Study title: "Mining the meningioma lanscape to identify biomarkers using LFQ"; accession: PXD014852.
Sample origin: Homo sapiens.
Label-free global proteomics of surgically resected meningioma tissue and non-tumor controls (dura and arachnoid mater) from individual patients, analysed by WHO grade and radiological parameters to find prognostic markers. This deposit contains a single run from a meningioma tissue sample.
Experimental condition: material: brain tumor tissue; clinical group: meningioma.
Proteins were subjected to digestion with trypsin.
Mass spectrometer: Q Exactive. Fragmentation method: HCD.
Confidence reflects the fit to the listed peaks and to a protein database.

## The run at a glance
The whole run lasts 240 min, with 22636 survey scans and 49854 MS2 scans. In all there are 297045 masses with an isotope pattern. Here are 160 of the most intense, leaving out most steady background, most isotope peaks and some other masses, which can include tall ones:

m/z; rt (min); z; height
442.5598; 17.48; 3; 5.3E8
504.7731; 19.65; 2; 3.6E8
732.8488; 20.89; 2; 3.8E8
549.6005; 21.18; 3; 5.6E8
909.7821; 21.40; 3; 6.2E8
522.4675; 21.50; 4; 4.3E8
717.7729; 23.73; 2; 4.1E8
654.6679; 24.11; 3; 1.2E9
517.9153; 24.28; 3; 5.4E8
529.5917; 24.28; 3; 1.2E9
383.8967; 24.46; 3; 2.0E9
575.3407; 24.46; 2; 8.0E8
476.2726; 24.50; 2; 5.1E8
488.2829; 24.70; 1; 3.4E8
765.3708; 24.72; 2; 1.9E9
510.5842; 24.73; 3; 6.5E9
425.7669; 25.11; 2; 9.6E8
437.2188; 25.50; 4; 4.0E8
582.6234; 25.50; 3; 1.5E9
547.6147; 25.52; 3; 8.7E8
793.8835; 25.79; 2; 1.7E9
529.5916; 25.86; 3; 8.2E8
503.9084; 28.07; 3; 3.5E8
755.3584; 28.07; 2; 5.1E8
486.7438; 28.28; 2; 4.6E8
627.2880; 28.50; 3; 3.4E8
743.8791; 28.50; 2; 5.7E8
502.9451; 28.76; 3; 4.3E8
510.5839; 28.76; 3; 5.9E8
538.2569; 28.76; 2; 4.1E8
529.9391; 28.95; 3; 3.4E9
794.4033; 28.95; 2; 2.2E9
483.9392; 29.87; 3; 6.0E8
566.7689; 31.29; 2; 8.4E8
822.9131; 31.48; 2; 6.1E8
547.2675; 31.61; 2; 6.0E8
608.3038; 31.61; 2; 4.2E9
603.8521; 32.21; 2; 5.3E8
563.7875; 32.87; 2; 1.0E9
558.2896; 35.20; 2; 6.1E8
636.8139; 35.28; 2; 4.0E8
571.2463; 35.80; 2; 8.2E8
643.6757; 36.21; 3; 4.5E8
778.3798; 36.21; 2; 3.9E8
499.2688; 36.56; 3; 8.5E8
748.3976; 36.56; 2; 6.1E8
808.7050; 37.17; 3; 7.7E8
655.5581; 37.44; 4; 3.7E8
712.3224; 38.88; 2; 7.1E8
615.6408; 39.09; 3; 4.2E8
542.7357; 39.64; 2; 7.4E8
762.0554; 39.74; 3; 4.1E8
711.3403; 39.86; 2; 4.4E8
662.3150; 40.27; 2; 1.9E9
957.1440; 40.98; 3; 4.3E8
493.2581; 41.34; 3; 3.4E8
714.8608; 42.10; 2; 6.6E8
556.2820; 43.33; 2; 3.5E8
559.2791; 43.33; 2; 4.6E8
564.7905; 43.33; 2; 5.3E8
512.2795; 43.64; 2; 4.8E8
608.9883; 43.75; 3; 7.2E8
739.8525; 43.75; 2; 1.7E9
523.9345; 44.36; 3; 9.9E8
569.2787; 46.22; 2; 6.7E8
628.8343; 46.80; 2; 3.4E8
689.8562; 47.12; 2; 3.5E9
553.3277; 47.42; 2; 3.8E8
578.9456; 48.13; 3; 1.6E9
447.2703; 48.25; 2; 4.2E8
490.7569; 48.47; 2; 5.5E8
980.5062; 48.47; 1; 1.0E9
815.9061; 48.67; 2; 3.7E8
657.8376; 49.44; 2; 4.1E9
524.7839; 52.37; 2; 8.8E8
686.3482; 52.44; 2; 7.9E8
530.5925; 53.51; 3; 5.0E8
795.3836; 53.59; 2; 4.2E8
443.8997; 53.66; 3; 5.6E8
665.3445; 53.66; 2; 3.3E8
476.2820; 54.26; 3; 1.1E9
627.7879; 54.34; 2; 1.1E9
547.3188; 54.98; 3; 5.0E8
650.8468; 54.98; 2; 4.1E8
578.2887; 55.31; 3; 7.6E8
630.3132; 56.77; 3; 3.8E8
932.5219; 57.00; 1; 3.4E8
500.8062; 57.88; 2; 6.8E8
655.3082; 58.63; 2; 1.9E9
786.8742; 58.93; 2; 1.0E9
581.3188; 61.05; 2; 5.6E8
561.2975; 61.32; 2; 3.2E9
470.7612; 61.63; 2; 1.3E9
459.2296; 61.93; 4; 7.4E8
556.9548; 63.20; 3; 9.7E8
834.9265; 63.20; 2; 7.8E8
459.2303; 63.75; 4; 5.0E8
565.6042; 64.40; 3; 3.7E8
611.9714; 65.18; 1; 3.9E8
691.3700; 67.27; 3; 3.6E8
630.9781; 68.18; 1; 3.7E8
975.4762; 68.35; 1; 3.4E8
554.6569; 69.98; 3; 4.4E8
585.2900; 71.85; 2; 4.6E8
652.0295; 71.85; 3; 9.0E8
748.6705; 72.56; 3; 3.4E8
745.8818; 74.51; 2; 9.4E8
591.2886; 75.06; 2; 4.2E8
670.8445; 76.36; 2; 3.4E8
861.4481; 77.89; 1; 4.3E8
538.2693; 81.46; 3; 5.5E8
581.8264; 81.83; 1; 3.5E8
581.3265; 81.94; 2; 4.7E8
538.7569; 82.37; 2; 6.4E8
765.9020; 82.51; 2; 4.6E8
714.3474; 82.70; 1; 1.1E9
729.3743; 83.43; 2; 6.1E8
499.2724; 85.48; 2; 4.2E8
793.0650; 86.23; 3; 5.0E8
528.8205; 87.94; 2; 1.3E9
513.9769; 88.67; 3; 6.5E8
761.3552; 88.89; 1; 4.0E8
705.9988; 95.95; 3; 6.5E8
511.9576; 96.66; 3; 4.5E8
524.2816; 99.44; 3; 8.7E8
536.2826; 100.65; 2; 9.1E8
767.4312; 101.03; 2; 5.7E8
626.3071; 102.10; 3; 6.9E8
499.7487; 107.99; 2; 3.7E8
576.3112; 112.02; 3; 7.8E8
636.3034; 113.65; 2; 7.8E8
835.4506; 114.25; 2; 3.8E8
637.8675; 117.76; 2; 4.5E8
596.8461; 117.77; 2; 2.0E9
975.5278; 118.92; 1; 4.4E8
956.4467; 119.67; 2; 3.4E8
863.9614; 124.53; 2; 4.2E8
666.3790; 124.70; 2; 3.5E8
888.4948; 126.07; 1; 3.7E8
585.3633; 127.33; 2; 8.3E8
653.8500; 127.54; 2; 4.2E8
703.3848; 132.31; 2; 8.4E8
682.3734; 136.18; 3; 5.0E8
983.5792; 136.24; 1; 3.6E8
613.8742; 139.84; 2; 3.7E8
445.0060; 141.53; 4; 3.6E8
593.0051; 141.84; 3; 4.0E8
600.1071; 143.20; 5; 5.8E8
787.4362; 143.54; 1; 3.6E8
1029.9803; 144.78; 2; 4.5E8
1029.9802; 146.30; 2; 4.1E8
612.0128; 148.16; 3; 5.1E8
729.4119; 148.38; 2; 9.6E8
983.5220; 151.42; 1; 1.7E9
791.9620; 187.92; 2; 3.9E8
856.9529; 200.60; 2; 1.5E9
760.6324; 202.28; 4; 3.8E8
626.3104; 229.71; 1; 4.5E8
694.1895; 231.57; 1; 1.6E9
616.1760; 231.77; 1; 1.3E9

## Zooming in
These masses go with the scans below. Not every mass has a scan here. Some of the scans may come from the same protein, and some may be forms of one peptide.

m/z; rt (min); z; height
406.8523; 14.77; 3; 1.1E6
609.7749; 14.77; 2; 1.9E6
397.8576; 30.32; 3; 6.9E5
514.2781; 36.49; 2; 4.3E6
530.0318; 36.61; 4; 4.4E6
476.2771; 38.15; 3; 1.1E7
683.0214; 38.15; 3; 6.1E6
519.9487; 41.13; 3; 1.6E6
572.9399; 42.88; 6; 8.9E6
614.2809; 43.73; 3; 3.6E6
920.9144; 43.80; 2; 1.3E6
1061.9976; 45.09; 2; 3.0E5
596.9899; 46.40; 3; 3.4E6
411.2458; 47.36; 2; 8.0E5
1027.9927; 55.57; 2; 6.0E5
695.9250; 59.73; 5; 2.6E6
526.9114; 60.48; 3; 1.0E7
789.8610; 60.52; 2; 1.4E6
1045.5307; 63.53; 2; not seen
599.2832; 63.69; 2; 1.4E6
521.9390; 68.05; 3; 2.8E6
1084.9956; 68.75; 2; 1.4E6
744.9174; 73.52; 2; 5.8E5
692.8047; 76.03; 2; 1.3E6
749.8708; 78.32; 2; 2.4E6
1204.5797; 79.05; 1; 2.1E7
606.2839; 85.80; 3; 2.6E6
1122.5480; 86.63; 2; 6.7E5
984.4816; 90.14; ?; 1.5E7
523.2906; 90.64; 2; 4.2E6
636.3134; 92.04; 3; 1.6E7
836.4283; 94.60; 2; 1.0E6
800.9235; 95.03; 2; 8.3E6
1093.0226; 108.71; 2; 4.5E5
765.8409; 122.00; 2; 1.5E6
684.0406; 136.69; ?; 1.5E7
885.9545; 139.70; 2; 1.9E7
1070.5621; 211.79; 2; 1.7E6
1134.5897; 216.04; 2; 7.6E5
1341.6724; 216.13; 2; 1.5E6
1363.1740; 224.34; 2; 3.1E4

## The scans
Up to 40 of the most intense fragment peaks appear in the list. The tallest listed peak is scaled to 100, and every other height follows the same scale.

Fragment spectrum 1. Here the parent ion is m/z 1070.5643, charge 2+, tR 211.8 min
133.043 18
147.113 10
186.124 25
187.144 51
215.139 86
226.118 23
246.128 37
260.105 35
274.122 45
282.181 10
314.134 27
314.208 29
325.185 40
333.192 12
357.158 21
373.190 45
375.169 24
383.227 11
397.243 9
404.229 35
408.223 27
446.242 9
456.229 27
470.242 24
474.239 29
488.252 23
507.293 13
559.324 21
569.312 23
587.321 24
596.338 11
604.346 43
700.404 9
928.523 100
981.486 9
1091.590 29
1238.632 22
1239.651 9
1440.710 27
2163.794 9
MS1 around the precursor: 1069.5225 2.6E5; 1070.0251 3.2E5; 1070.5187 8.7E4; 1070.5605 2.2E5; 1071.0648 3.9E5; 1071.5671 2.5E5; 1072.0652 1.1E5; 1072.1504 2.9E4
Possible identities:
1. TLVC[Carbamidomethyl]LISDFYPGAVTVAWK 0.99
Identified fragments: 133.043 is imm C(cam); 147.113 is y1; 187.144 is a2; 215.139 is b2; 226.118 is internal PGA; 246.128 is internal C[Carbamidomethyl]L-CO; 260.105 is internal VC[Carbamidomethyl]; 274.122 is internal C[Carbamidomethyl]L; 314.208 is b3; 325.185 is internal PGAV; 333.192 is y2; 373.190 is internal LVC[Carbamidomethyl]; 404.229 is y3; 446.242 is a4; 456.229 is b4-H2O; 474.239 is b4; 559.324 is a5; 569.312 is b5-H2O; 587.321 is b5; 604.346 is y5; 700.404 is b6; 928.523 is y9; 1091.590 is y10; 1440.710 is y13

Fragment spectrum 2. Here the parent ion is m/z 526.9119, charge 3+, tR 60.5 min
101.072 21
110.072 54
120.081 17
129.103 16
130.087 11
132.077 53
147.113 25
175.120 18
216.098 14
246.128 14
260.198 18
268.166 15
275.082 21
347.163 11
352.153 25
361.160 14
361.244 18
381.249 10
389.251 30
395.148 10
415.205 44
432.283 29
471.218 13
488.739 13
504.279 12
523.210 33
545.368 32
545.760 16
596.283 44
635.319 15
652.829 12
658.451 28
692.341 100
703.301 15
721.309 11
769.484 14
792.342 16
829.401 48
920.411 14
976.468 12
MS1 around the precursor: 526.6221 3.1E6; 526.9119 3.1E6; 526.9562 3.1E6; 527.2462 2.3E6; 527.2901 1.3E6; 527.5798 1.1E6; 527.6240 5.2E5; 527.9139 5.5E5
Possible identities:
1. NC[Carbamidomethyl]LTNFHGMDLTR 0.99
Identified fragments: 110.072 is imm H; 120.081 is imm F; 175.120 is y1; 216.098 is internal TN; 275.082 is b2; 389.251 is y3; 415.205 is y7²⁺; 488.739 is y8²⁺; 504.279 is y4; 545.760 is y9²⁺; 596.283 is y10²⁺; 635.319 is y5; 652.829 is y11²⁺; 692.341 is y6; 829.401 is y7; 976.468 is y8
Apparently also in the isolation window: AGPHC[Carbamidomethyl]PTAQLIATLK (3+), giving 147.113 is y1; 260.198 is y2; 361.244 is y3; 432.283 is y4; 523.210 is b5; 545.368 is y5; 658.451 is y6; 721.309 is b7; 920.411 is b9

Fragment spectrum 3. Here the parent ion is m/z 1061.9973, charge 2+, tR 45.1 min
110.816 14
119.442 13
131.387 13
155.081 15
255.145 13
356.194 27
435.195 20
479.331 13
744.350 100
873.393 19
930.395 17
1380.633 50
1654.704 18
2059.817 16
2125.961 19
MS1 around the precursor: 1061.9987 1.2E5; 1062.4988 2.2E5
Possible identities:
1. GPSRASSVTTFTGEPNTC[Carbamidomethyl]PR at M+1 0.90
Identified fragments: 155.081 is b2; 255.145 is y2-NH3; 744.350 is y6; 873.393 is y7; 1380.633 is y12

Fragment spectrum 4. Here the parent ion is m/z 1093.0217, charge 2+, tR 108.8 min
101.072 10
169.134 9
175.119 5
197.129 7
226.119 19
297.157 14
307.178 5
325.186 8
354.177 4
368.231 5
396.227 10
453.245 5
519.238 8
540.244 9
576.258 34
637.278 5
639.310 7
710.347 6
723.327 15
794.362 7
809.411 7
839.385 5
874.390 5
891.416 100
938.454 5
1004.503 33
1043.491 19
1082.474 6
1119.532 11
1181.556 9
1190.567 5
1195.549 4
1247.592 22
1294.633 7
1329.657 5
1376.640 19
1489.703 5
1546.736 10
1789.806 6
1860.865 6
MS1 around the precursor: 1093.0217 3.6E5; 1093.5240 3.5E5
Possible identities:
1. VPQAGGEGLEGADIPAFGPC[Carbamidomethyl]SR 0.99
Identified fragments: 101.072 is imm Q; 169.134 is a2; 175.119 is y1; 197.129 is b2; 226.119 is internal PQ; 297.157 is internal PQA; 307.178 is b3-H2O; 325.186 is b3; 354.177 is internal PQAG; 368.231 is a4; 396.227 is b4; 453.245 is b5; 519.238 is y4; 540.244 is internal PQAGGE; 576.258 is y5; 639.310 is b7; 723.327 is y6; 794.362 is y7; 809.411 is b9; 874.390 is y8-NH3; 891.416 is y8; 938.454 is b10; 1004.503 is y9; 1043.491 is y21²⁺; 1119.532 is y10; 1181.556 is b13; 1190.567 is y11; 1247.592 is y12; 1294.633 is b14; 1376.640 is y13; 1489.703 is y14; 1546.736 is y15; 1789.806 is y18; 1860.865 is y19

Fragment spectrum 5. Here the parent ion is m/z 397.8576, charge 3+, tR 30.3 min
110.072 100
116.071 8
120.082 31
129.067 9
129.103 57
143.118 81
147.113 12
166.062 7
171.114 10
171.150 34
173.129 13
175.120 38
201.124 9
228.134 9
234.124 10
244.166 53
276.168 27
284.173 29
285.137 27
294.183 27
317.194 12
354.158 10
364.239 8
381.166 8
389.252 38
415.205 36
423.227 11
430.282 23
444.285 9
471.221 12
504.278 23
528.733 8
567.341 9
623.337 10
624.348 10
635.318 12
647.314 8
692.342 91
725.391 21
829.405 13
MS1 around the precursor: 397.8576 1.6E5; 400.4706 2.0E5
Relative to scan 2, the neutral mass is about 387.16 Da lighter. Shared peaks include scan 2's y1, y3, y4, y5, y6, y7 and y7²⁺.
Possible identities:
1. TNFHGMDLTR 0.99
Identified fragments: 110.072 is imm H; 120.082 is imm F; 175.120 is y1; 276.168 is y2; 285.137 is internal FH; 389.252 is y3; 415.205 is y7²⁺; 504.278 is y4; 635.318 is y5; 692.342 is y6; 829.405 is y7

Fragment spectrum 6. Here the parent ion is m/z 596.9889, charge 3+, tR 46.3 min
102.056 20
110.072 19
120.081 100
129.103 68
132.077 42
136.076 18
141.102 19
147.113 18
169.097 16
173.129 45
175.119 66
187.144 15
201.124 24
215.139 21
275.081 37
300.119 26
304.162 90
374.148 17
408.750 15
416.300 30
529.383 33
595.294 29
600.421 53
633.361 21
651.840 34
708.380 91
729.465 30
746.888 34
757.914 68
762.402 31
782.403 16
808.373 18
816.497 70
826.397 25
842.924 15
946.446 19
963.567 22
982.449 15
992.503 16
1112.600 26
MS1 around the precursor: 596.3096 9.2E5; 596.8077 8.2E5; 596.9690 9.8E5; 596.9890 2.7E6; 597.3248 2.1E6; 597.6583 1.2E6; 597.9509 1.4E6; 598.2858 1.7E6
Possible identities:
1. KPAPDETSFSEALLKR 0.99
Identified fragments: 102.056 is imm E; 120.081 is imm F; 175.119 is y1; 408.750 is y7²⁺; 416.300 is y3; 529.383 is y4; 600.421 is y5; 729.465 is y6; 746.888 is y13²⁺; 782.403 is y14²⁺; 816.497 is y7; 826.397 is b8; 963.567 is y8

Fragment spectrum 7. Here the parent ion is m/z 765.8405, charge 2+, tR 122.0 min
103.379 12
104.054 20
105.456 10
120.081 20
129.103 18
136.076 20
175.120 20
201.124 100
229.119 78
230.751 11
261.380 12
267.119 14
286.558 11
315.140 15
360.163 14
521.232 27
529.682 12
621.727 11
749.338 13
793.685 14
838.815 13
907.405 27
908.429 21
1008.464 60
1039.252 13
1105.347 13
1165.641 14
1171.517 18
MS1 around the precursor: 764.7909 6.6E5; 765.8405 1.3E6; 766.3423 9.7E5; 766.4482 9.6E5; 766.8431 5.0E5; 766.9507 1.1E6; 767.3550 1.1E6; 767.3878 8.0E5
Possible identities:
1. DIMYTGTLDC[Carbamidomethyl]WR 0.99
Identified fragments: 104.054 is imm M; 136.076 is imm Y; 175.120 is y1; 201.124 is a2; 229.119 is b2; 360.163 is b3; 521.232 is y3; 749.338 is y5; 907.405 is y7; 1008.464 is y8; 1171.517 is y9

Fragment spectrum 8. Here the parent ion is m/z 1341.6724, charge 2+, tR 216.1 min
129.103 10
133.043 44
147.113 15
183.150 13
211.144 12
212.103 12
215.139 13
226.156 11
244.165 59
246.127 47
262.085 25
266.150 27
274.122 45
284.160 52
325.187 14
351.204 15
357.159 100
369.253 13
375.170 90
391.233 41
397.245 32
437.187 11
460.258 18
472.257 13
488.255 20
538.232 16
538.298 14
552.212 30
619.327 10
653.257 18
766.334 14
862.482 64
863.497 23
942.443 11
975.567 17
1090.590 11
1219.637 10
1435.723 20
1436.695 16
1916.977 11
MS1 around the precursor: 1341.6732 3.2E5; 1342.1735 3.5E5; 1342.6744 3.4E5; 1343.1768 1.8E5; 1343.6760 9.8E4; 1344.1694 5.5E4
Possible identities:
1. ITC[Carbamidomethyl]IYDPLGTISEEDLPNLFFPK 0.99
Identified fragments: 129.103 is y1-H2O; 133.043 is imm C(cam); 147.113 is y1; 183.150 is internal PL-CO; 211.144 is internal PL; 212.103 is internal PN; 215.139 is b2; 226.156 is y2-H2O; 244.165 is y2; 246.127 is internal C[Carbamidomethyl]I-CO; 262.085 is internal TC[Carbamidomethyl]; 274.122 is internal C[Carbamidomethyl]I; 325.187 is internal LPN; 357.159 is b3-H2O; 375.170 is b3; 391.233 is y3; 437.187 is internal C[Carbamidomethyl]IY; 460.258 is a4; 472.257 is internal PNLF; 488.255 is b4; 538.232 is internal TC[Carbamidomethyl]IY; 538.298 is y4; 552.212 is internal C[Carbamidomethyl]IYD; 619.327 is internal PNLFF; 766.334 is b6; 862.482 is y7; 975.567 is y8; 1090.590 is y9; 1219.637 is y10; 1435.723 is y12; 1916.977 is y17

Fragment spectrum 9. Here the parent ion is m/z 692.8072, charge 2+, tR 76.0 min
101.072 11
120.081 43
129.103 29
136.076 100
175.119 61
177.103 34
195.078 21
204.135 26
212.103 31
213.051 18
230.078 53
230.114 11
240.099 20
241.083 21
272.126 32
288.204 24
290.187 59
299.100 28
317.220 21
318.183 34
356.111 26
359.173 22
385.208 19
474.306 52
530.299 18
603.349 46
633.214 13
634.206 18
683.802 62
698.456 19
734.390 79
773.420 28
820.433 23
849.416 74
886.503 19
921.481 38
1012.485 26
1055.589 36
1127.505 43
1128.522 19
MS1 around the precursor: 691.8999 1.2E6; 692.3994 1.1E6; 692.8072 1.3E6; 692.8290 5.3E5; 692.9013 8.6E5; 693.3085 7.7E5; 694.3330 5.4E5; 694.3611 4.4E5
Possible identities:
1. QEDYDMESVLR 0.99
Identified fragments: 101.072 is a1; 136.076 is imm Y; 175.119 is y1; 230.114 is a2; 240.099 is b2-H2O; 241.083 is b2-NH3; 288.204 is y2; 356.111 is b3-NH3; 474.306 is y4; 603.349 is y5; 633.214 is b5-H2O; 634.206 is b5-NH3; 683.802 is precursor-H2O²⁺; 734.390 is y6; 849.416 is y7; 1012.485 is y8; 1127.505 is y9

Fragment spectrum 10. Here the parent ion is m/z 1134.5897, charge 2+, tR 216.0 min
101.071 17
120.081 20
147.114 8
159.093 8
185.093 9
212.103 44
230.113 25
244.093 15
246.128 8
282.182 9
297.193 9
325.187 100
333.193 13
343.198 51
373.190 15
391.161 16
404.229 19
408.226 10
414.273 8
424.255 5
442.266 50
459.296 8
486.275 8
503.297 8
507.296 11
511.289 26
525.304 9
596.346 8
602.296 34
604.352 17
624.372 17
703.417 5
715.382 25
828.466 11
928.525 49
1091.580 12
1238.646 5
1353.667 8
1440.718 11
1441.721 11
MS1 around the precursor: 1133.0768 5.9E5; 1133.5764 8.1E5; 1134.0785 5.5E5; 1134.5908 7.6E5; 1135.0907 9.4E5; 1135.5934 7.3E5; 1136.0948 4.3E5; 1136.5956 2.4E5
Against scan 1, this peptide measures about 128.05 Da heavier. Shared peaks include scan 1's y1, y2, y3, y5, y9, y10 and y13. Moved by the same mass: scan 1's b2 to 343.198 (b3 here), b3 to 442.266 (b4 here), b4 to 602.296 (b5 here), b5 to 715.382 (b6 here), b6 to 828.466 (b7 here).
Possible identities:
1. [Carbamidomethyl]-ATLVC[Carbamidomethyl]LISDFYPGAVTVAWK 0.75
Identified fragments: 101.071 is a1; 120.081 is imm F; 147.114 is y1; 159.093 is imm W; 212.103 is b2-H2O; 230.113 is b2; 325.187 is b3-H2O; 333.193 is y2; 343.198 is b3; 373.190 is internal LVC[Carbamidomethyl]; 404.229 is y3; 414.273 is a4; 424.255 is b4-H2O; 442.266 is b4; 486.275 is y4-NH3; 503.297 is y4; 525.304 is internal PGAVTV; 602.296 is b5; 604.352 is y5; 703.417 is y6; 715.382 is b6; 828.466 is b7; 928.525 is y9; 1091.580 is y10; 1238.646 is y11; 1353.667 is y12; 1440.718 is y13; 1441.721 is y13 iso1

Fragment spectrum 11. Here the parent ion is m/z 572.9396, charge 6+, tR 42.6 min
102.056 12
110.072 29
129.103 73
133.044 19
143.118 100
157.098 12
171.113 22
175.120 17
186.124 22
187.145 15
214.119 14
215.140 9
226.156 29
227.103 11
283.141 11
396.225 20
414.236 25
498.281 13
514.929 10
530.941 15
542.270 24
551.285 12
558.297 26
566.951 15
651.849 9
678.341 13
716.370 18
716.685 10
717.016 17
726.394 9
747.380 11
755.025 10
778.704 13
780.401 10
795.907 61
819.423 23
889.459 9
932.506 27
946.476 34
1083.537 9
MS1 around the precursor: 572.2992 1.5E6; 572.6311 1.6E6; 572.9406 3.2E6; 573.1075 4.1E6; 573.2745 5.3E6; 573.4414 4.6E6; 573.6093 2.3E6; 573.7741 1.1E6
Possible identities:
1. AVGDKLPEC[Carbamidomethyl]EADDGC[Carbamidomethyl]PKPPEIAHGYVEHSVR 0.90
Identified fragments: 102.056 is imm E; 110.072 is imm H; 129.103 is internal VG-CO; 133.044 is imm C(cam); 143.118 is a2; 157.098 is internal VG; 171.113 is b2; 175.120 is y1; 226.156 is internal PK; 227.103 is internal PE; 414.236 is internal GDKL; 498.281 is y4; 530.941 is y14³⁺; 542.270 is y9²⁺; 678.341 is y18³⁺; 716.685 is y19³⁺; 717.016 is y19³⁺ iso1; 726.394 is y6; 747.380 is y13²⁺; 755.025 is y20³⁺; 778.704 is y21³⁺; 795.907 is y14²⁺; 889.459 is y7; 946.476 is y8; 1083.537 is y9

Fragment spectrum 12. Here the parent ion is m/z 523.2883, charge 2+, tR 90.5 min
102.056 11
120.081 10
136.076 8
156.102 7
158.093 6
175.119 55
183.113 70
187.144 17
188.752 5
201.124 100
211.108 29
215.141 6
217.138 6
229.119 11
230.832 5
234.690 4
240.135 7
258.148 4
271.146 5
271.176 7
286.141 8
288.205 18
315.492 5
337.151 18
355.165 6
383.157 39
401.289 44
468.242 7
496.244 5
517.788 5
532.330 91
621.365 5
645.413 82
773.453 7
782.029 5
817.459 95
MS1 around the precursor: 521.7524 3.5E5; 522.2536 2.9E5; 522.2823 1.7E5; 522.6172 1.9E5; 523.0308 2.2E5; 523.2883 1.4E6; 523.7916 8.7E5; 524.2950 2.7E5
Possible identities:
1. EVGDIMLIR 0.99
Identified fragments: 102.056 is a1; 158.093 is y1-NH3; 175.119 is y1; 201.124 is a2; 211.108 is b2-H2O; 229.119 is b2; 258.148 is a3; 271.176 is y2-NH3; 286.141 is b3; 288.205 is y2; 383.157 is b4-H2O; 401.289 is y3; 496.244 is b5-H2O; 532.330 is y4; 645.413 is y5; 817.459 is y7

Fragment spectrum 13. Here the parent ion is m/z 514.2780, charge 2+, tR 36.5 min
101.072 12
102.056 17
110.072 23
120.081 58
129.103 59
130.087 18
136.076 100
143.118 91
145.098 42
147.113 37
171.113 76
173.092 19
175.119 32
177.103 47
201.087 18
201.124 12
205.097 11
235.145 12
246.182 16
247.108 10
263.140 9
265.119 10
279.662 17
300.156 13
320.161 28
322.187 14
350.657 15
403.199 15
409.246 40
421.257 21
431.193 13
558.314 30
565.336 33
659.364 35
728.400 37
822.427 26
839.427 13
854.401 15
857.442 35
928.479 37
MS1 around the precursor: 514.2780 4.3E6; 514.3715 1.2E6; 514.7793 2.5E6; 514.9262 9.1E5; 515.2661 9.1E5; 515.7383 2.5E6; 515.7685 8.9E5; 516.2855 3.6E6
Possible identities:
1. VAEYGVYVK 0.99
Identified fragments: 102.056 is imm E; 129.103 is y1-H2O; 130.087 is y1-NH3; 136.076 is imm Y; 143.118 is a2; 147.113 is y1; 171.113 is b2; 173.092 is internal AE-CO; 201.087 is internal AE; 235.145 is internal VY-CO; 246.182 is y2; 263.140 is internal VY; 300.156 is b3; 320.161 is internal YGV; 409.246 is y3; 565.336 is y5; 728.400 is y6; 839.427 is y7-H2O; 857.442 is y7; 928.479 is y8

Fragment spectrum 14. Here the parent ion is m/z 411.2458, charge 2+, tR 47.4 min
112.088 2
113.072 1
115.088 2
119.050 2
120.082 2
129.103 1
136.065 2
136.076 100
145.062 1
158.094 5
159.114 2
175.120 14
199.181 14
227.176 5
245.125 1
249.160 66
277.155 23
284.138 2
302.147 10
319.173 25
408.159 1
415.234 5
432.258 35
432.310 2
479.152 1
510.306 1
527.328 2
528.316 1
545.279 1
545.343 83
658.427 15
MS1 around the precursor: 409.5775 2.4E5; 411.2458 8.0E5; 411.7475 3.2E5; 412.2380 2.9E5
Possible identities:
1. YLLIGSR 0.99
Identified fragments: 112.088 is imm R-NH3; 136.076 is imm Y; 145.062 is internal GS; 158.094 is y1-NH3; 175.120 is y1; 199.181 is internal LL-CO; 227.176 is internal LL; 245.125 is y2-NH3; 249.160 is a2; 277.155 is b2; 302.147 is y3-NH3; 319.173 is y3; 415.234 is y4-NH3; 432.258 is y4; 527.328 is y5-H2O; 528.316 is y5-NH3; 545.343 is y5; 658.427 is y6

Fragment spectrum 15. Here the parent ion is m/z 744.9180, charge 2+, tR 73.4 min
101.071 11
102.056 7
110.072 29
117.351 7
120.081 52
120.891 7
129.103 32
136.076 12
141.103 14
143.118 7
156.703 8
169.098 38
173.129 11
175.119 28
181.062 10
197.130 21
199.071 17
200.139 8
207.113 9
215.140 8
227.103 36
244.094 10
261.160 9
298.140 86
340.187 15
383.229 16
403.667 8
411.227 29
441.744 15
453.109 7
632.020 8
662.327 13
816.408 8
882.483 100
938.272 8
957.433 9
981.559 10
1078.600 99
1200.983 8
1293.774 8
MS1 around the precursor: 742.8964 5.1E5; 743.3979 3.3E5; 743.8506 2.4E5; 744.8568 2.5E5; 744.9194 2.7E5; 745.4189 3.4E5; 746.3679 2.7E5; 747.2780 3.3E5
Possible identities:
1. APELPVPTGGPAVGAR 0.80
Identified fragments: 102.056 is imm E; 141.103 is a2; 169.098 is b2; 175.119 is y1; 197.130 is internal PV; 227.103 is internal PE; 298.140 is b3; 340.187 is internal PEL; 383.229 is a4; 411.227 is b4; 441.744 is y10²⁺; 882.483 is y10; 1078.600 is y12

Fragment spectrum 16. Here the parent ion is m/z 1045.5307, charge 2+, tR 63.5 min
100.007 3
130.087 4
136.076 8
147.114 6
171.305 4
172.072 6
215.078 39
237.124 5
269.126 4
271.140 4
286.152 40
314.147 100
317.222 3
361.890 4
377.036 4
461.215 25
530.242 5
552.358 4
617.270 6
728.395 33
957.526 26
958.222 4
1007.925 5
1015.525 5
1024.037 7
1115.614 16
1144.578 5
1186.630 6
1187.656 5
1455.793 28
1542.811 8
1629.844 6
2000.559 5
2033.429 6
Possible identities:
1. [Carbamyl]-GNVFSSPTAAGTPNKETAGLK 0.85
Identified fragments: 130.087 is y1-NH3; 147.114 is y1; 215.078 is b2; 286.152 is a3; 314.147 is b3; 317.222 is y3; 461.215 is b4; 530.242 is b5-H2O; 617.270 is b6-H2O; 728.395 is y15²⁺; 957.526 is y9; 1115.614 is y11; 1186.630 is y12; 1455.793 is y15; 1542.811 is y16; 1629.844 is y17

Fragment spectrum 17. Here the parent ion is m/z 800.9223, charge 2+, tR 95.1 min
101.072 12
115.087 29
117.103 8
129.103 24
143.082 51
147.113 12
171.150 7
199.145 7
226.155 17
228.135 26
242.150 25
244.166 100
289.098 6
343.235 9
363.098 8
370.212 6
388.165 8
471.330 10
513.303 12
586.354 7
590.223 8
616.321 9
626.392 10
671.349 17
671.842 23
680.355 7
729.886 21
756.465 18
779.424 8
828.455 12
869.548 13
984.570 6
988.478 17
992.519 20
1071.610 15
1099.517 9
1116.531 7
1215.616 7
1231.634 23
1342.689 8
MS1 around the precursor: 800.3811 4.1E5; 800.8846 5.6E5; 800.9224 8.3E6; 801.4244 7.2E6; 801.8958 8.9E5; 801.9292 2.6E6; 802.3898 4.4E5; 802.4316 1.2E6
Possible identities:
1. [Carbamyl]-VVQC[Carbamidomethyl]SDLGLDKVPK 0.85
Identified fragments: 101.072 is imm Q; 115.087 is a1; 129.103 is y1-H2O; 143.082 is b1; 147.113 is y1; 226.155 is y2-H2O; 228.135 is internal VQ; 242.150 is b2; 244.166 is y2; 289.098 is internal QC[Carbamidomethyl]; 343.235 is y3; 363.098 is internal C[Carbamidomethyl]SD; 370.212 is b3; 388.165 is internal VQC[Carbamidomethyl]; 471.330 is y4; 586.354 is y5; 616.321 is y11²⁺; 671.349 is y12-H2O²⁺; 671.842 is y12-NH3²⁺; 680.355 is y12²⁺; 729.886 is y13²⁺; 756.465 is y7; 869.548 is y8; 984.570 is y9; 1071.610 is y10; 1231.634 is y11

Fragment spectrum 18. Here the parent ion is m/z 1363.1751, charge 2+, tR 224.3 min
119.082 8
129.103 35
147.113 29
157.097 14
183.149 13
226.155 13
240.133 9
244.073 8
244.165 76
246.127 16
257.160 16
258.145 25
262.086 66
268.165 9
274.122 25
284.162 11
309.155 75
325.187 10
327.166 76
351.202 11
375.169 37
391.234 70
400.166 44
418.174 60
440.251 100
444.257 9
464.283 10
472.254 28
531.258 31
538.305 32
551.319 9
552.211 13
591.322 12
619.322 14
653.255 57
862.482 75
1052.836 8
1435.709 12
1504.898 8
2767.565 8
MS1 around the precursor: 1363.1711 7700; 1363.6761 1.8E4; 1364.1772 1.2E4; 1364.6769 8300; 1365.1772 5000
Possible identities:
1. [Carbamyl]-ITC[Carbamidomethyl]IYDPLGTISEEDLPNLFFPK 0.40
Identified fragments: 129.103 is a1; 147.113 is y1; 157.097 is b1; 226.155 is y2-H2O; 240.133 is b2-H2O; 244.073 is internal TC[Carbamidomethyl]-H2O; 244.165 is y2; 246.127 is internal C[Carbamidomethyl]I-CO; 258.145 is b2; 262.086 is internal TC[Carbamidomethyl]; 268.165 is internal PLG; 274.122 is internal C[Carbamidomethyl]I; 325.187 is internal LPN; 375.169 is internal TC[Carbamidomethyl]I; 391.234 is y3; 400.166 is b3-H2O; 418.174 is b3; 472.254 is internal PNLF; 531.258 is b4; 538.305 is y4; 552.211 is internal C[Carbamidomethyl]IYD; 619.322 is internal PNLFF; 862.482 is y7; 1435.709 is y12

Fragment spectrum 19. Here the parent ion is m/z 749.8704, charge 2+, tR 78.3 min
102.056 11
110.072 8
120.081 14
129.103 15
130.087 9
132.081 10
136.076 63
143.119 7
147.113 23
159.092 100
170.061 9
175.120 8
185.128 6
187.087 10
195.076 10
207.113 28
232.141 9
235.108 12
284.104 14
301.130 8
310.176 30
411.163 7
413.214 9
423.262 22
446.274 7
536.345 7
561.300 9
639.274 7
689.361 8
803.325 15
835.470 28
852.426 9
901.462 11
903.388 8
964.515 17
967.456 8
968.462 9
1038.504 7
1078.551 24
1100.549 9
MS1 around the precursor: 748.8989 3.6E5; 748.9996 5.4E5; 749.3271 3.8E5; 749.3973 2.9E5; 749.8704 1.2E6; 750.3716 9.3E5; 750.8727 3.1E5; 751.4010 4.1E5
Possible identities:
1. YAWNEGNQIIYK 0.99
Identified fragments: 102.056 is imm E; 129.103 is y1-H2O; 130.087 is y1-NH3; 136.076 is imm Y; 147.113 is y1; 159.092 is imm W; 207.113 is a2; 235.108 is b2; 301.130 is internal WN; 310.176 is y2; 413.214 is internal GNQI; 423.262 is y3; 536.345 is y4; 835.470 is y7; 964.515 is y8; 1078.551 is y9

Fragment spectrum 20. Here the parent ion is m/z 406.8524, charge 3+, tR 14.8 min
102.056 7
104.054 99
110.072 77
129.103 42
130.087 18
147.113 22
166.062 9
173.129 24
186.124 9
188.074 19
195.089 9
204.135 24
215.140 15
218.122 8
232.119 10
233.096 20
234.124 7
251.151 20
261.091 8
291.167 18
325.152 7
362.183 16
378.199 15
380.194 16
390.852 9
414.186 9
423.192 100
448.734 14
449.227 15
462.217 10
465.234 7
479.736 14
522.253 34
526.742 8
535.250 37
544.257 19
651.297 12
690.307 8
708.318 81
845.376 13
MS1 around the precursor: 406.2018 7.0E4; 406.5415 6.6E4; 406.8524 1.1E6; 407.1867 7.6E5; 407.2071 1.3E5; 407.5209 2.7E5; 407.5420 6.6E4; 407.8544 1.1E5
Possible identities:
1. MELHGEGSSSGK 0.99
Identified fragments: 102.056 is imm E; 104.054 is imm M; 110.072 is imm H; 129.103 is y1-H2O; 130.087 is y1-NH3; 147.113 is y1; 186.124 is y2-H2O; 195.089 is internal HG; 204.135 is y2; 233.096 is a2; 251.151 is internal LH; 261.091 is b2; 291.167 is y3; 362.183 is internal ELH-H2O; 378.199 is y4; 380.194 is internal ELH; 414.186 is y9-H2O²⁺; 423.192 is y9²⁺; 465.234 is y5; 479.736 is y10²⁺; 522.253 is y6; 535.250 is y11-H2O²⁺; 544.257 is y11²⁺; 651.297 is y7; 690.307 is y8-H2O; 708.318 is y8; 845.376 is y9

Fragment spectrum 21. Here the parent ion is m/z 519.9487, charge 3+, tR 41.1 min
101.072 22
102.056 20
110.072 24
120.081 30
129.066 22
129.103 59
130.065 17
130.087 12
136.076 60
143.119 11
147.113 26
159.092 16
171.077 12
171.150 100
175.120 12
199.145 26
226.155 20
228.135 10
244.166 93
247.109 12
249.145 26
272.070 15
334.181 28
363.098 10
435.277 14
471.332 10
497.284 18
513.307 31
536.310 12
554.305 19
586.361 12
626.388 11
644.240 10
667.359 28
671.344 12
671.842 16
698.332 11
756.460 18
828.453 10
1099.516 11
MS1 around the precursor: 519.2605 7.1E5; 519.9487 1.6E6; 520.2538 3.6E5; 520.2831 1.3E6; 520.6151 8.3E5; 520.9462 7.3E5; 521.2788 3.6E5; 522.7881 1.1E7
Compared with scan 17, this peptide measures about 43.01 Da lighter. The peaks in common include scan 17's y1, y2, y4, y5 and y7. Shifted by that mass: scan 17's b2 to 199.145.
Possible identities:
1. VVQC[Carbamidomethyl]SDLGLDKVPK 0.99
Identified fragments: 101.072 is imm Q; 129.103 is y1-H2O; 130.087 is y1-NH3; 147.113 is y1; 171.150 is a2; 199.145 is b2; 226.155 is y2-H2O; 244.166 is y2; 363.098 is internal C[Carbamidomethyl]SD; 435.277 is y8²⁺; 471.332 is y4; 536.310 is y10²⁺; 586.361 is y5; 671.344 is y12-H2O²⁺; 671.842 is y12-NH3²⁺; 756.460 is y7

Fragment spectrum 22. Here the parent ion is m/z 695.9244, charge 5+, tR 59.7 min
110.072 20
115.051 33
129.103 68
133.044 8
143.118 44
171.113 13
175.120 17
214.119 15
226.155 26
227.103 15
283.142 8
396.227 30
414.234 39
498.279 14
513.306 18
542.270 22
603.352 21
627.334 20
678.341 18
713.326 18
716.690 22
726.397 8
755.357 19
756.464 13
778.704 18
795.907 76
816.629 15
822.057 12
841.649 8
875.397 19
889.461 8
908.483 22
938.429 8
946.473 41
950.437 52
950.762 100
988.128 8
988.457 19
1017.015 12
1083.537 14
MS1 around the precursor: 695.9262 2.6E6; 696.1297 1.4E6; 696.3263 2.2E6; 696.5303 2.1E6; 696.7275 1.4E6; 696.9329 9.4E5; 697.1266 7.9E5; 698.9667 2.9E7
Relative to scan 11, the neutral mass is about 42.99 Da heavier. The peaks in common include scan 11's y7, y8, y9, y9²⁺, y14²⁺, y18³⁺, y19³⁺ and y21³⁺.
Possible identities:
1. [Carbamyl]-AVGDKLPEC[Carbamidomethyl]EADDGC[Carbamidomethyl]PKPPEIAHGYVEHSVR 0.55
2. AVGDK[Carbamyl]LPEC[Carbamidomethyl]EADDGC[Carbamidomethyl]PKPPEIAHGYVEHSVR 0.05
The site of the modification is ambiguous.
Identified fragments (first sequence): 110.072 is imm H; 115.051 is b1; 133.044 is imm C(cam); 175.120 is y1; 214.119 is b2; 226.155 is internal PK; 227.103 is internal PE; 414.234 is internal GDKL; 498.279 is y4; 542.270 is y9²⁺; 678.341 is y18³⁺; 716.690 is y19³⁺; 726.397 is y6; 778.704 is y21³⁺; 795.907 is y14²⁺; 889.461 is y7; 908.483 is y16²⁺; 946.473 is y8; 950.437 is b26³⁺; 988.128 is y26³⁺; 988.457 is y26³⁺ iso1; 1017.015 is y18²⁺; 1083.537 is y9

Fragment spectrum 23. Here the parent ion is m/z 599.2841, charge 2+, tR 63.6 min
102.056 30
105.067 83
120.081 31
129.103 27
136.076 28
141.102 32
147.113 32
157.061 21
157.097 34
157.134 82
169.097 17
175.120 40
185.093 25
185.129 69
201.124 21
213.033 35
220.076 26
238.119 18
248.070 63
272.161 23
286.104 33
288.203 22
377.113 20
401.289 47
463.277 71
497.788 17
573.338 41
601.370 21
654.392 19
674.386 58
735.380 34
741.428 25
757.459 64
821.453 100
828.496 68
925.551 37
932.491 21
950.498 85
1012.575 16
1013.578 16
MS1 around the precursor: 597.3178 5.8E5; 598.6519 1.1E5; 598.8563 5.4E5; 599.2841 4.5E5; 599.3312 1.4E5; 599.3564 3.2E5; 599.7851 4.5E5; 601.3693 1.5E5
Possible identities:
1. SC[Carbamidomethyl]EFTGDILR 0.99
Identified fragments: 102.056 is imm E; 120.081 is imm F; 175.120 is y1; 220.076 is a2; 248.070 is b2; 288.203 is y2; 377.113 is b3; 401.289 is y3; 573.338 is y5; 674.386 is y6; 821.453 is y7; 932.491 is y8-H2O; 950.498 is y8

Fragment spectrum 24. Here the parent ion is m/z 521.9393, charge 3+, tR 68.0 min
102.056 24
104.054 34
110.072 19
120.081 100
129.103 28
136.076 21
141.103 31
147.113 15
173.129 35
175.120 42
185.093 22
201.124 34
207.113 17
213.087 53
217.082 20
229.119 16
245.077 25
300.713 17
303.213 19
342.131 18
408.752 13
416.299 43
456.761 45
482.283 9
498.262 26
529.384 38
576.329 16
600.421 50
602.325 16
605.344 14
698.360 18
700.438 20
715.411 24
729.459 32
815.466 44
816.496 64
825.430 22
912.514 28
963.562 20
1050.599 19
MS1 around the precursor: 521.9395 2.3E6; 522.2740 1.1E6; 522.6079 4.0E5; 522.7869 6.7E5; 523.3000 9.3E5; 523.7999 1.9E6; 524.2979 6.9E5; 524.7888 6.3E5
Compared with scan 6, this peptide measures about 225.15 Da lighter. The peaks in common include that scan's y1, y3, y4, y5, y6, y7, y7²⁺ and y8.
Possible identities:
1. APDETSFSEALLKR 0.99
Identified fragments: 102.056 is imm E; 120.081 is imm F; 141.103 is a2; 175.120 is y1; 185.093 is internal PD-CO; 213.087 is internal PD; 217.082 is internal SE; 245.077 is internal DE; 300.713 is y5²⁺; 303.213 is y2; 342.131 is internal PDE; 408.752 is y7²⁺; 416.299 is y3; 482.283 is y8²⁺; 498.262 is y13³⁺; 529.384 is y4; 576.329 is y10²⁺; 600.421 is y5; 698.360 is y12²⁺; 729.459 is y6; 816.496 is y7; 963.562 is y8; 1050.599 is y9

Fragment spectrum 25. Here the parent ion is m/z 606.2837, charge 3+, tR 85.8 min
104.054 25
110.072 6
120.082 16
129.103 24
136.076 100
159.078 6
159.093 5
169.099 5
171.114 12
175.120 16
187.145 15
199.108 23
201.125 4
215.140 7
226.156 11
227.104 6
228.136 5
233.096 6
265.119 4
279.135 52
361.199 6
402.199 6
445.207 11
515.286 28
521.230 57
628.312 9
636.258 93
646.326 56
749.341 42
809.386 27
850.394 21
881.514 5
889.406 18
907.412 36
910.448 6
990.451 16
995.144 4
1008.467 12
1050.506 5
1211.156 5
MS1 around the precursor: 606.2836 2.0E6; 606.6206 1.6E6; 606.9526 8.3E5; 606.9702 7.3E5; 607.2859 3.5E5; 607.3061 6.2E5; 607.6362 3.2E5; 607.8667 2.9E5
Against scan 7, the neutral mass is about 286.16 Da heavier. Recurring here: scan 7's y1, y3, y5, y7 and y8. Shifted by that mass: scan 7's b2 to 515.286 (b5 here), b3 to 646.326 (b6 here).
Possible identities:
1. KGTDIMYTGTLDC[Carbamidomethyl]WR 0.99
Identified fragments: 104.054 is imm M; 136.076 is imm Y; 159.078 is internal GT; 159.093 is imm W; 169.099 is b2-NH3; 175.120 is y1; 187.145 is internal TL-CO; 215.140 is internal TL; 265.119 is internal YT; 361.199 is y2; 402.199 is b4; 445.207 is y7-H2O²⁺; 515.286 is b5; 521.230 is y3; 628.312 is b6-H2O; 636.258 is y4; 646.326 is b6; 749.341 is y5; 809.386 is b7; 850.394 is y6; 889.406 is y7-H2O; 907.412 is y7; 910.448 is b8; 990.451 is y8-H2O; 1008.467 is y8; 1050.506 is b10-H2O

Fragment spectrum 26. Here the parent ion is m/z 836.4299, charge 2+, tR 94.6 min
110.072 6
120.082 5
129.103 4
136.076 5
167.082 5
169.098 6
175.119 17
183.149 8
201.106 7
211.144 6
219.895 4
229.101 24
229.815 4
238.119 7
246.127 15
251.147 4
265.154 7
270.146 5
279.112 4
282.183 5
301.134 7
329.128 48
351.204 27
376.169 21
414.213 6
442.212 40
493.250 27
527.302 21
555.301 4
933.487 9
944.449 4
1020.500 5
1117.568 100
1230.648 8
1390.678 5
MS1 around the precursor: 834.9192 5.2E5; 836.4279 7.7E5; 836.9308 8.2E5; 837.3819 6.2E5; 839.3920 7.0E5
Possible identities:
1. IPAC[Carbamidomethyl]LPSPNYVVADR 0.99
Identified fragments: 136.076 is imm Y; 169.098 is internal PA; 175.119 is y1; 183.149 is a2; 211.144 is b2; 282.183 is b3; 329.128 is internal PAC[Carbamidomethyl]; 442.212 is b4; 527.302 is a5; 555.301 is b5; 933.487 is y8; 1020.500 is y9; 1117.568 is y10; 1230.648 is y11; 1390.678 is y12

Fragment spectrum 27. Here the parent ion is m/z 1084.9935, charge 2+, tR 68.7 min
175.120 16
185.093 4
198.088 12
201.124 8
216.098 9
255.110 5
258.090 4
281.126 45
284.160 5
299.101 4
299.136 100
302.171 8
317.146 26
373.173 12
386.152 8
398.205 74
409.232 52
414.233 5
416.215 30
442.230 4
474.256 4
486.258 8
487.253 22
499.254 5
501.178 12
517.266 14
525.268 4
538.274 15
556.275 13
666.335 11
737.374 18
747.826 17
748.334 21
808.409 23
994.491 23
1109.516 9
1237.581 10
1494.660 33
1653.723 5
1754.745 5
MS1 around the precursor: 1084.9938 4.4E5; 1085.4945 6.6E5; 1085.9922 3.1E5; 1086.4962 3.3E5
Possible identities:
1. [Carbamyl]-ATTVTGTPC[Carbamidomethyl]QDWAAQEPHR 0.90
Identified fragments: 175.120 is y1; 198.088 is b2-H2O; 201.124 is internal TV; 216.098 is b2; 258.090 is internal PC[Carbamidomethyl]; 284.160 is internal TTV-H2O; 299.136 is b3-H2O; 302.171 is internal TTV; 317.146 is b3; 386.152 is internal PC[Carbamidomethyl]Q; 398.205 is b4-H2O; 409.232 is y3; 416.215 is b4; 499.254 is b5-H2O; 501.178 is internal PC[Carbamidomethyl]QD; 517.266 is b5; 538.274 is y4; 556.275 is b6-H2O; 666.335 is y5; 737.374 is y6; 747.826 is y12²⁺; 748.334 is y12²⁺ iso1; 808.409 is y7; 994.491 is y8; 1109.516 is y9; 1237.581 is y10; 1494.660 is y12

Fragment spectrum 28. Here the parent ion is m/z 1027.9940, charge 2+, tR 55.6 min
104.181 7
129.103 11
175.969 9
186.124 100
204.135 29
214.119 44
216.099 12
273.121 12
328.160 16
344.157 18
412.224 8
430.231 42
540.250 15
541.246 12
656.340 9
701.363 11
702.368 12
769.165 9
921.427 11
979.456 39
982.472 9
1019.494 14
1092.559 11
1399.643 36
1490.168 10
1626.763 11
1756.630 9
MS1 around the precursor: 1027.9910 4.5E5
Possible identities:
1. [Carbamidomethyl]-GVNTGAVGSYIYDRDPEGK 0.35
Identified fragments: 129.103 is y1-H2O; 186.124 is a2; 204.135 is y2; 214.119 is b2; 216.099 is internal NT; 273.121 is internal NTG; 328.160 is b3; 344.157 is internal NTGA; 412.224 is y4-H2O; 430.231 is y4; 540.250 is b6-NH3; 656.340 is b7; 701.363 is y6; 921.427 is y17²⁺; 979.456 is y8; 1019.494 is precursor-NH3²⁺; 1399.643 is y12; 1626.763 is y15

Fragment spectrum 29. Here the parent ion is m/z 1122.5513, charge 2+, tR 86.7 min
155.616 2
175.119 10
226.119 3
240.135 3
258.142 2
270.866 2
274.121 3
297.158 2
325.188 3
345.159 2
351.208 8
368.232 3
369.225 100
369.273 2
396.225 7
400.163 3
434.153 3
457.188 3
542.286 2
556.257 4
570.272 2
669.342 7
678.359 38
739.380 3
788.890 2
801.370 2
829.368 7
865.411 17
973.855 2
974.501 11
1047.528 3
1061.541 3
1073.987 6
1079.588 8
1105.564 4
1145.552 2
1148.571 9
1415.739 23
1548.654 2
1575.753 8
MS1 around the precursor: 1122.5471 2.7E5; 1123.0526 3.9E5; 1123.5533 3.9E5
Possible identities:
1. VGPAAC[Carbamidomethyl]LC[Carbamidomethyl]PGLSSPAQPPDPPR 0.99
Identified fragments: 175.119 is y1; 226.119 is internal QP; 240.135 is internal PAA; 274.121 is internal C[Carbamidomethyl]L; 297.158 is internal PAQ; 325.188 is b4; 345.159 is internal AC[Carbamidomethyl]L; 368.232 is a5; 369.225 is y3; 396.225 is b5; 400.163 is internal PAAC[Carbamidomethyl]; 434.153 is internal C[Carbamidomethyl]LC[Carbamidomethyl]; 556.257 is b6; 669.342 is b7; 678.359 is y6; 829.368 is b8; 974.501 is y9; 1061.541 is y10; 1148.571 is y11; 1415.739 is y14; 1575.753 is y15

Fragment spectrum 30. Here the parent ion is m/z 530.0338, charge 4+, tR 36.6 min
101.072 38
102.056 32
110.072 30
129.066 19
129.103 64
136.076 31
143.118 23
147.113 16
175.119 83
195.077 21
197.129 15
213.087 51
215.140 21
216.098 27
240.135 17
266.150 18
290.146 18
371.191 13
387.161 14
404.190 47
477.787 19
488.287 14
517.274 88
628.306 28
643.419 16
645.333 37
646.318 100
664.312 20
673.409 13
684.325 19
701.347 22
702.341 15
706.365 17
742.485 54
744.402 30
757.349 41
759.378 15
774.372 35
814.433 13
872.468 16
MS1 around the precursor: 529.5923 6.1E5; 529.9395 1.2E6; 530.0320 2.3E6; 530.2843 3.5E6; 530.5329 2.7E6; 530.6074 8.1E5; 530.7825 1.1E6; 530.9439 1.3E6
Possible identities:
1. [Carbamyl]-RTLTGTAALTVQSQEDNLR 0.30
Identified fragments: 101.072 is imm Q; 102.056 is imm E; 175.119 is y1; 517.274 is y4; 628.306 is y5-H2O; 646.318 is y5; 744.402 is b7; 757.349 is y6-NH3; 774.372 is y6

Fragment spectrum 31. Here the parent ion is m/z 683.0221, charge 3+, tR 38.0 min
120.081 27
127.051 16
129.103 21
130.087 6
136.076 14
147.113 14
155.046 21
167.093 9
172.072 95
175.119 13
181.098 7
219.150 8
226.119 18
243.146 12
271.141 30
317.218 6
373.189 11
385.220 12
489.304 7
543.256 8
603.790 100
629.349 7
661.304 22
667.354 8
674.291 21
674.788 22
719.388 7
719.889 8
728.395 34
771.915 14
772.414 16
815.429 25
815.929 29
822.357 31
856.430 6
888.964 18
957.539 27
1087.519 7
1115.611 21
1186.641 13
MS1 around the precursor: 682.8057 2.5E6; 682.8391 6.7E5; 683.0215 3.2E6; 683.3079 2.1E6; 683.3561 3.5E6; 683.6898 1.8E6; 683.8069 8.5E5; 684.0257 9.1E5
Relative to scan 16, the neutral mass is about 43.00 Da lighter. Shared peaks include that scan's y1, y3, y9, y11, y12 and y15²⁺. Shifted by that mass: that scan's b2 to 172.072, b3 to 271.141.
Possible identities:
1. GNVFSSPTAAGTPNKETAGLK 0.99
Identified fragments: 120.081 is imm F; 129.103 is y1-H2O; 130.087 is y1-NH3; 147.113 is y1; 155.046 is b2-NH3; 172.072 is b2; 243.146 is a3; 271.141 is b3; 317.218 is y3; 489.304 is y5; 629.349 is y13²⁺; 719.388 is y15-H2O²⁺; 719.889 is y15-NH3²⁺; 728.395 is y15²⁺; 771.915 is y16²⁺; 772.414 is y16²⁺ iso1; 815.429 is y17²⁺; 815.929 is y17²⁺ iso1; 888.964 is y18²⁺; 957.539 is y9; 1115.611 is y11; 1186.641 is y12

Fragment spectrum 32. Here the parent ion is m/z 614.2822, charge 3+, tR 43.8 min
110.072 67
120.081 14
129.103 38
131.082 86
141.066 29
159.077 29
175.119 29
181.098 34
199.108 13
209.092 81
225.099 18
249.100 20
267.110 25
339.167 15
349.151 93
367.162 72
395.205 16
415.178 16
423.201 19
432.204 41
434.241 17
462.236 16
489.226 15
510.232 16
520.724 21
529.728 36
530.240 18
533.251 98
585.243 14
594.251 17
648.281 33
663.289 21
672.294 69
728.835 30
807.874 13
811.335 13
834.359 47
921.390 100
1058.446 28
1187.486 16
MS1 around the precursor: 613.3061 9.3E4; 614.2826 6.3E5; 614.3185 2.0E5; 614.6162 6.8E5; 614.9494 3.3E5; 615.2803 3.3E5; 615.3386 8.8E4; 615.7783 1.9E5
Possible identities:
1. EPGTLGVEHSWDTPC[Carbamidomethyl]R 0.99
Identified fragments: 110.072 is imm H; 131.082 is internal GT-CO; 141.066 is internal GT-H2O; 159.077 is internal GT; 175.119 is y1; 199.108 is a2; 209.092 is b2-H2O; 225.099 is internal HS; 249.100 is internal EH-H2O; 267.110 is internal EH; 367.162 is b4-H2O; 415.178 is y3-NH3; 423.201 is internal GVEH; 432.204 is y3; 520.724 is y8-H2O²⁺; 529.728 is y8²⁺; 533.251 is y4; 585.243 is y9-H2O²⁺; 594.251 is y9²⁺; 648.281 is y5; 663.289 is y11-H2O²⁺; 672.294 is y11²⁺; 728.835 is y12²⁺; 807.874 is y14²⁺; 834.359 is y6; 921.390 is y7; 1058.446 is y8; 1187.486 is y9

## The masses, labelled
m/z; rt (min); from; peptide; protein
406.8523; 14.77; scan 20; MELHGEGSSSGK; RPS3A
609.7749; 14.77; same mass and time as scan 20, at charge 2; MELHGEGSSSGK; RPS3A
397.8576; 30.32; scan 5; TNFHGMDLTR; RPS3A
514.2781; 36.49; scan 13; VAEYGVYVK; HP (or a close relative)
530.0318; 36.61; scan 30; [Carbamyl]-RTLTGTAALTVQSQEDNLR (only a guess); LTA4H, if the peptide is right
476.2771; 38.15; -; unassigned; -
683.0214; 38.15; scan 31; GNVFSSPTAAGTPNKETAGLK; CALD1
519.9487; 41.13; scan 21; VVQC[Carbamidomethyl]SDLGLDKVPK; DCN
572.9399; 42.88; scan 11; AVGDKLPEC[Carbamidomethyl]EADDGC[Carbamidomethyl]PKPPEIAHGYVEHSVR; HP
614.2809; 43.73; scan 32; EPGTLGVEHSWDTPC[Carbamidomethyl]R; OLFML1
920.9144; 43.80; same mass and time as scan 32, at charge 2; EPGTLGVEHSWDTPC[Carbamidomethyl]R; OLFML1
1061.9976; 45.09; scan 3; GPSRASSVTTFTGEPNTC[Carbamidomethyl]PR at M+1; CRIP2
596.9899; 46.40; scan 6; KPAPDETSFSEALLKR; ILF2
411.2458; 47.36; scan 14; YLLIGSR; OLFML1
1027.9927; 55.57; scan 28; [Carbamidomethyl]-GVNTGAVGSYIYDRDPEGK (only a guess); CRIP2, if the peptide is right
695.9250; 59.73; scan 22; [Carbamyl]-AVGDKLPEC[Carbamidomethyl]EADDGC[Carbamidomethyl]PKPPEIAHGYVEHSVR (uncertain); HP, if the peptide is right
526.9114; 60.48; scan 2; NC[Carbamidomethyl]LTNFHGMDLTR; RPS3A
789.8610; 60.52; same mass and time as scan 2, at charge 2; NC[Carbamidomethyl]LTNFHGMDLTR; RPS3A
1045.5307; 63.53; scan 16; [Carbamyl]-GNVFSSPTAAGTPNKETAGLK; CALD1
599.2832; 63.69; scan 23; SC[Carbamidomethyl]EFTGDILR; ATP6V1B2
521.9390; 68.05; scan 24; APDETSFSEALLKR; ILF2
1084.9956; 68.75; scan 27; [Carbamyl]-ATTVTGTPC[Carbamidomethyl]QDWAAQEPHR; PLG
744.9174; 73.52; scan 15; APELPVPTGGPAVGAR (uncertain); ATP6V1B2, if the peptide is right
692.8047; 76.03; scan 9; QEDYDMESVLR; SERPINB9
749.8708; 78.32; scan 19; YAWNEGNQIIYK; OLFML1
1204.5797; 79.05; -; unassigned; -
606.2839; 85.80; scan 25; KGTDIMYTGTLDC[Carbamidomethyl]WR; SLC25A5
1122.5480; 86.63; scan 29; VGPAAC[Carbamidomethyl]LC[Carbamidomethyl]PGLSSPAQPPDPPR; LRRN4CL
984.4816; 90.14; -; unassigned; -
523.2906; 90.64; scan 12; EVGDIMLIR; PNP
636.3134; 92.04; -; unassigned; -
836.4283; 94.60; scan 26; IPAC[Carbamidomethyl]LPSPNYVVADR; PLG
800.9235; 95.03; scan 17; [Carbamyl]-VVQC[Carbamidomethyl]SDLGLDKVPK; DCN
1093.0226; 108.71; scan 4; VPQAGGEGLEGADIPAFGPC[Carbamidomethyl]SR; LRRN4CL
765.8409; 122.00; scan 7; DIMYTGTLDC[Carbamidomethyl]WR; SLC25A5
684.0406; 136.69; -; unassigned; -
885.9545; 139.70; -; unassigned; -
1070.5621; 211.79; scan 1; TLVC[Carbamidomethyl]LISDFYPGAVTVAWK; Immunoglobulin lambda-1 light chain (P0DOX8) (or a close relative)
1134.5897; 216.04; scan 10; [Carbamidomethyl]-ATLVC[Carbamidomethyl]LISDFYPGAVTVAWK (uncertain); Immunoglobulin lambda-1 light chain (P0DOX8) (or a close relative), if the peptide is right
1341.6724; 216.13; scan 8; ITC[Carbamidomethyl]IYDPLGTISEEDLPNLFFPK; OLFML1
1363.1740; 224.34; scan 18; [Carbamyl]-ITC[Carbamidomethyl]IYDPLGTISEEDLPNLFFPK (only a guess); OLFML1, if the peptide is right

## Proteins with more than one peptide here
- Scans 2, 5 and 20: 3 peptides of Small ribosomal subunit protein eS1 (RPS3A, P61247). These scans cover residues 95-107 and 229-240 of its 264 residues.
- Scans 4 and 29: 2 peptides of LRRN4 C-terminal-like protein (LRRN4CL, Q8ND94). These scans cover residues 66-87 and 164-185 of its 238 residues.
- Scans 6 and 24: 2 peptides of Interleukin enhancer-binding factor 2 (ILF2, Q12905). These scans cover residues 45-60 of its 390 residues.
- Scans 7 and 25: 2 peptides of ADP/ATP translocase 2 (SLC25A5, P05141). These scans cover residues 245-259 of its 298 residues.
- Scans 8, 14, 19 and 32: 4 peptides of Olfactomedin-like protein 1 (OLFML1, Q6UWY5). These scans cover residues 176-182, 298-313, 341-363 and 381-392 of its 402 residues. Scan 18 may belong here too.
- Scans 11 and 13: 2 peptides of Haptoglobin (HP, P00738). These scans cover residues 78-108 and 383-391 of its 406 residues. 1 of the peptides could also come from a close relative. Scan 22 may belong here too.
- Scans 26 and 27: 2 peptides of Plasminogen (PLG, P00747). These scans cover residues 494-512 and 682-696 of its 810 residues.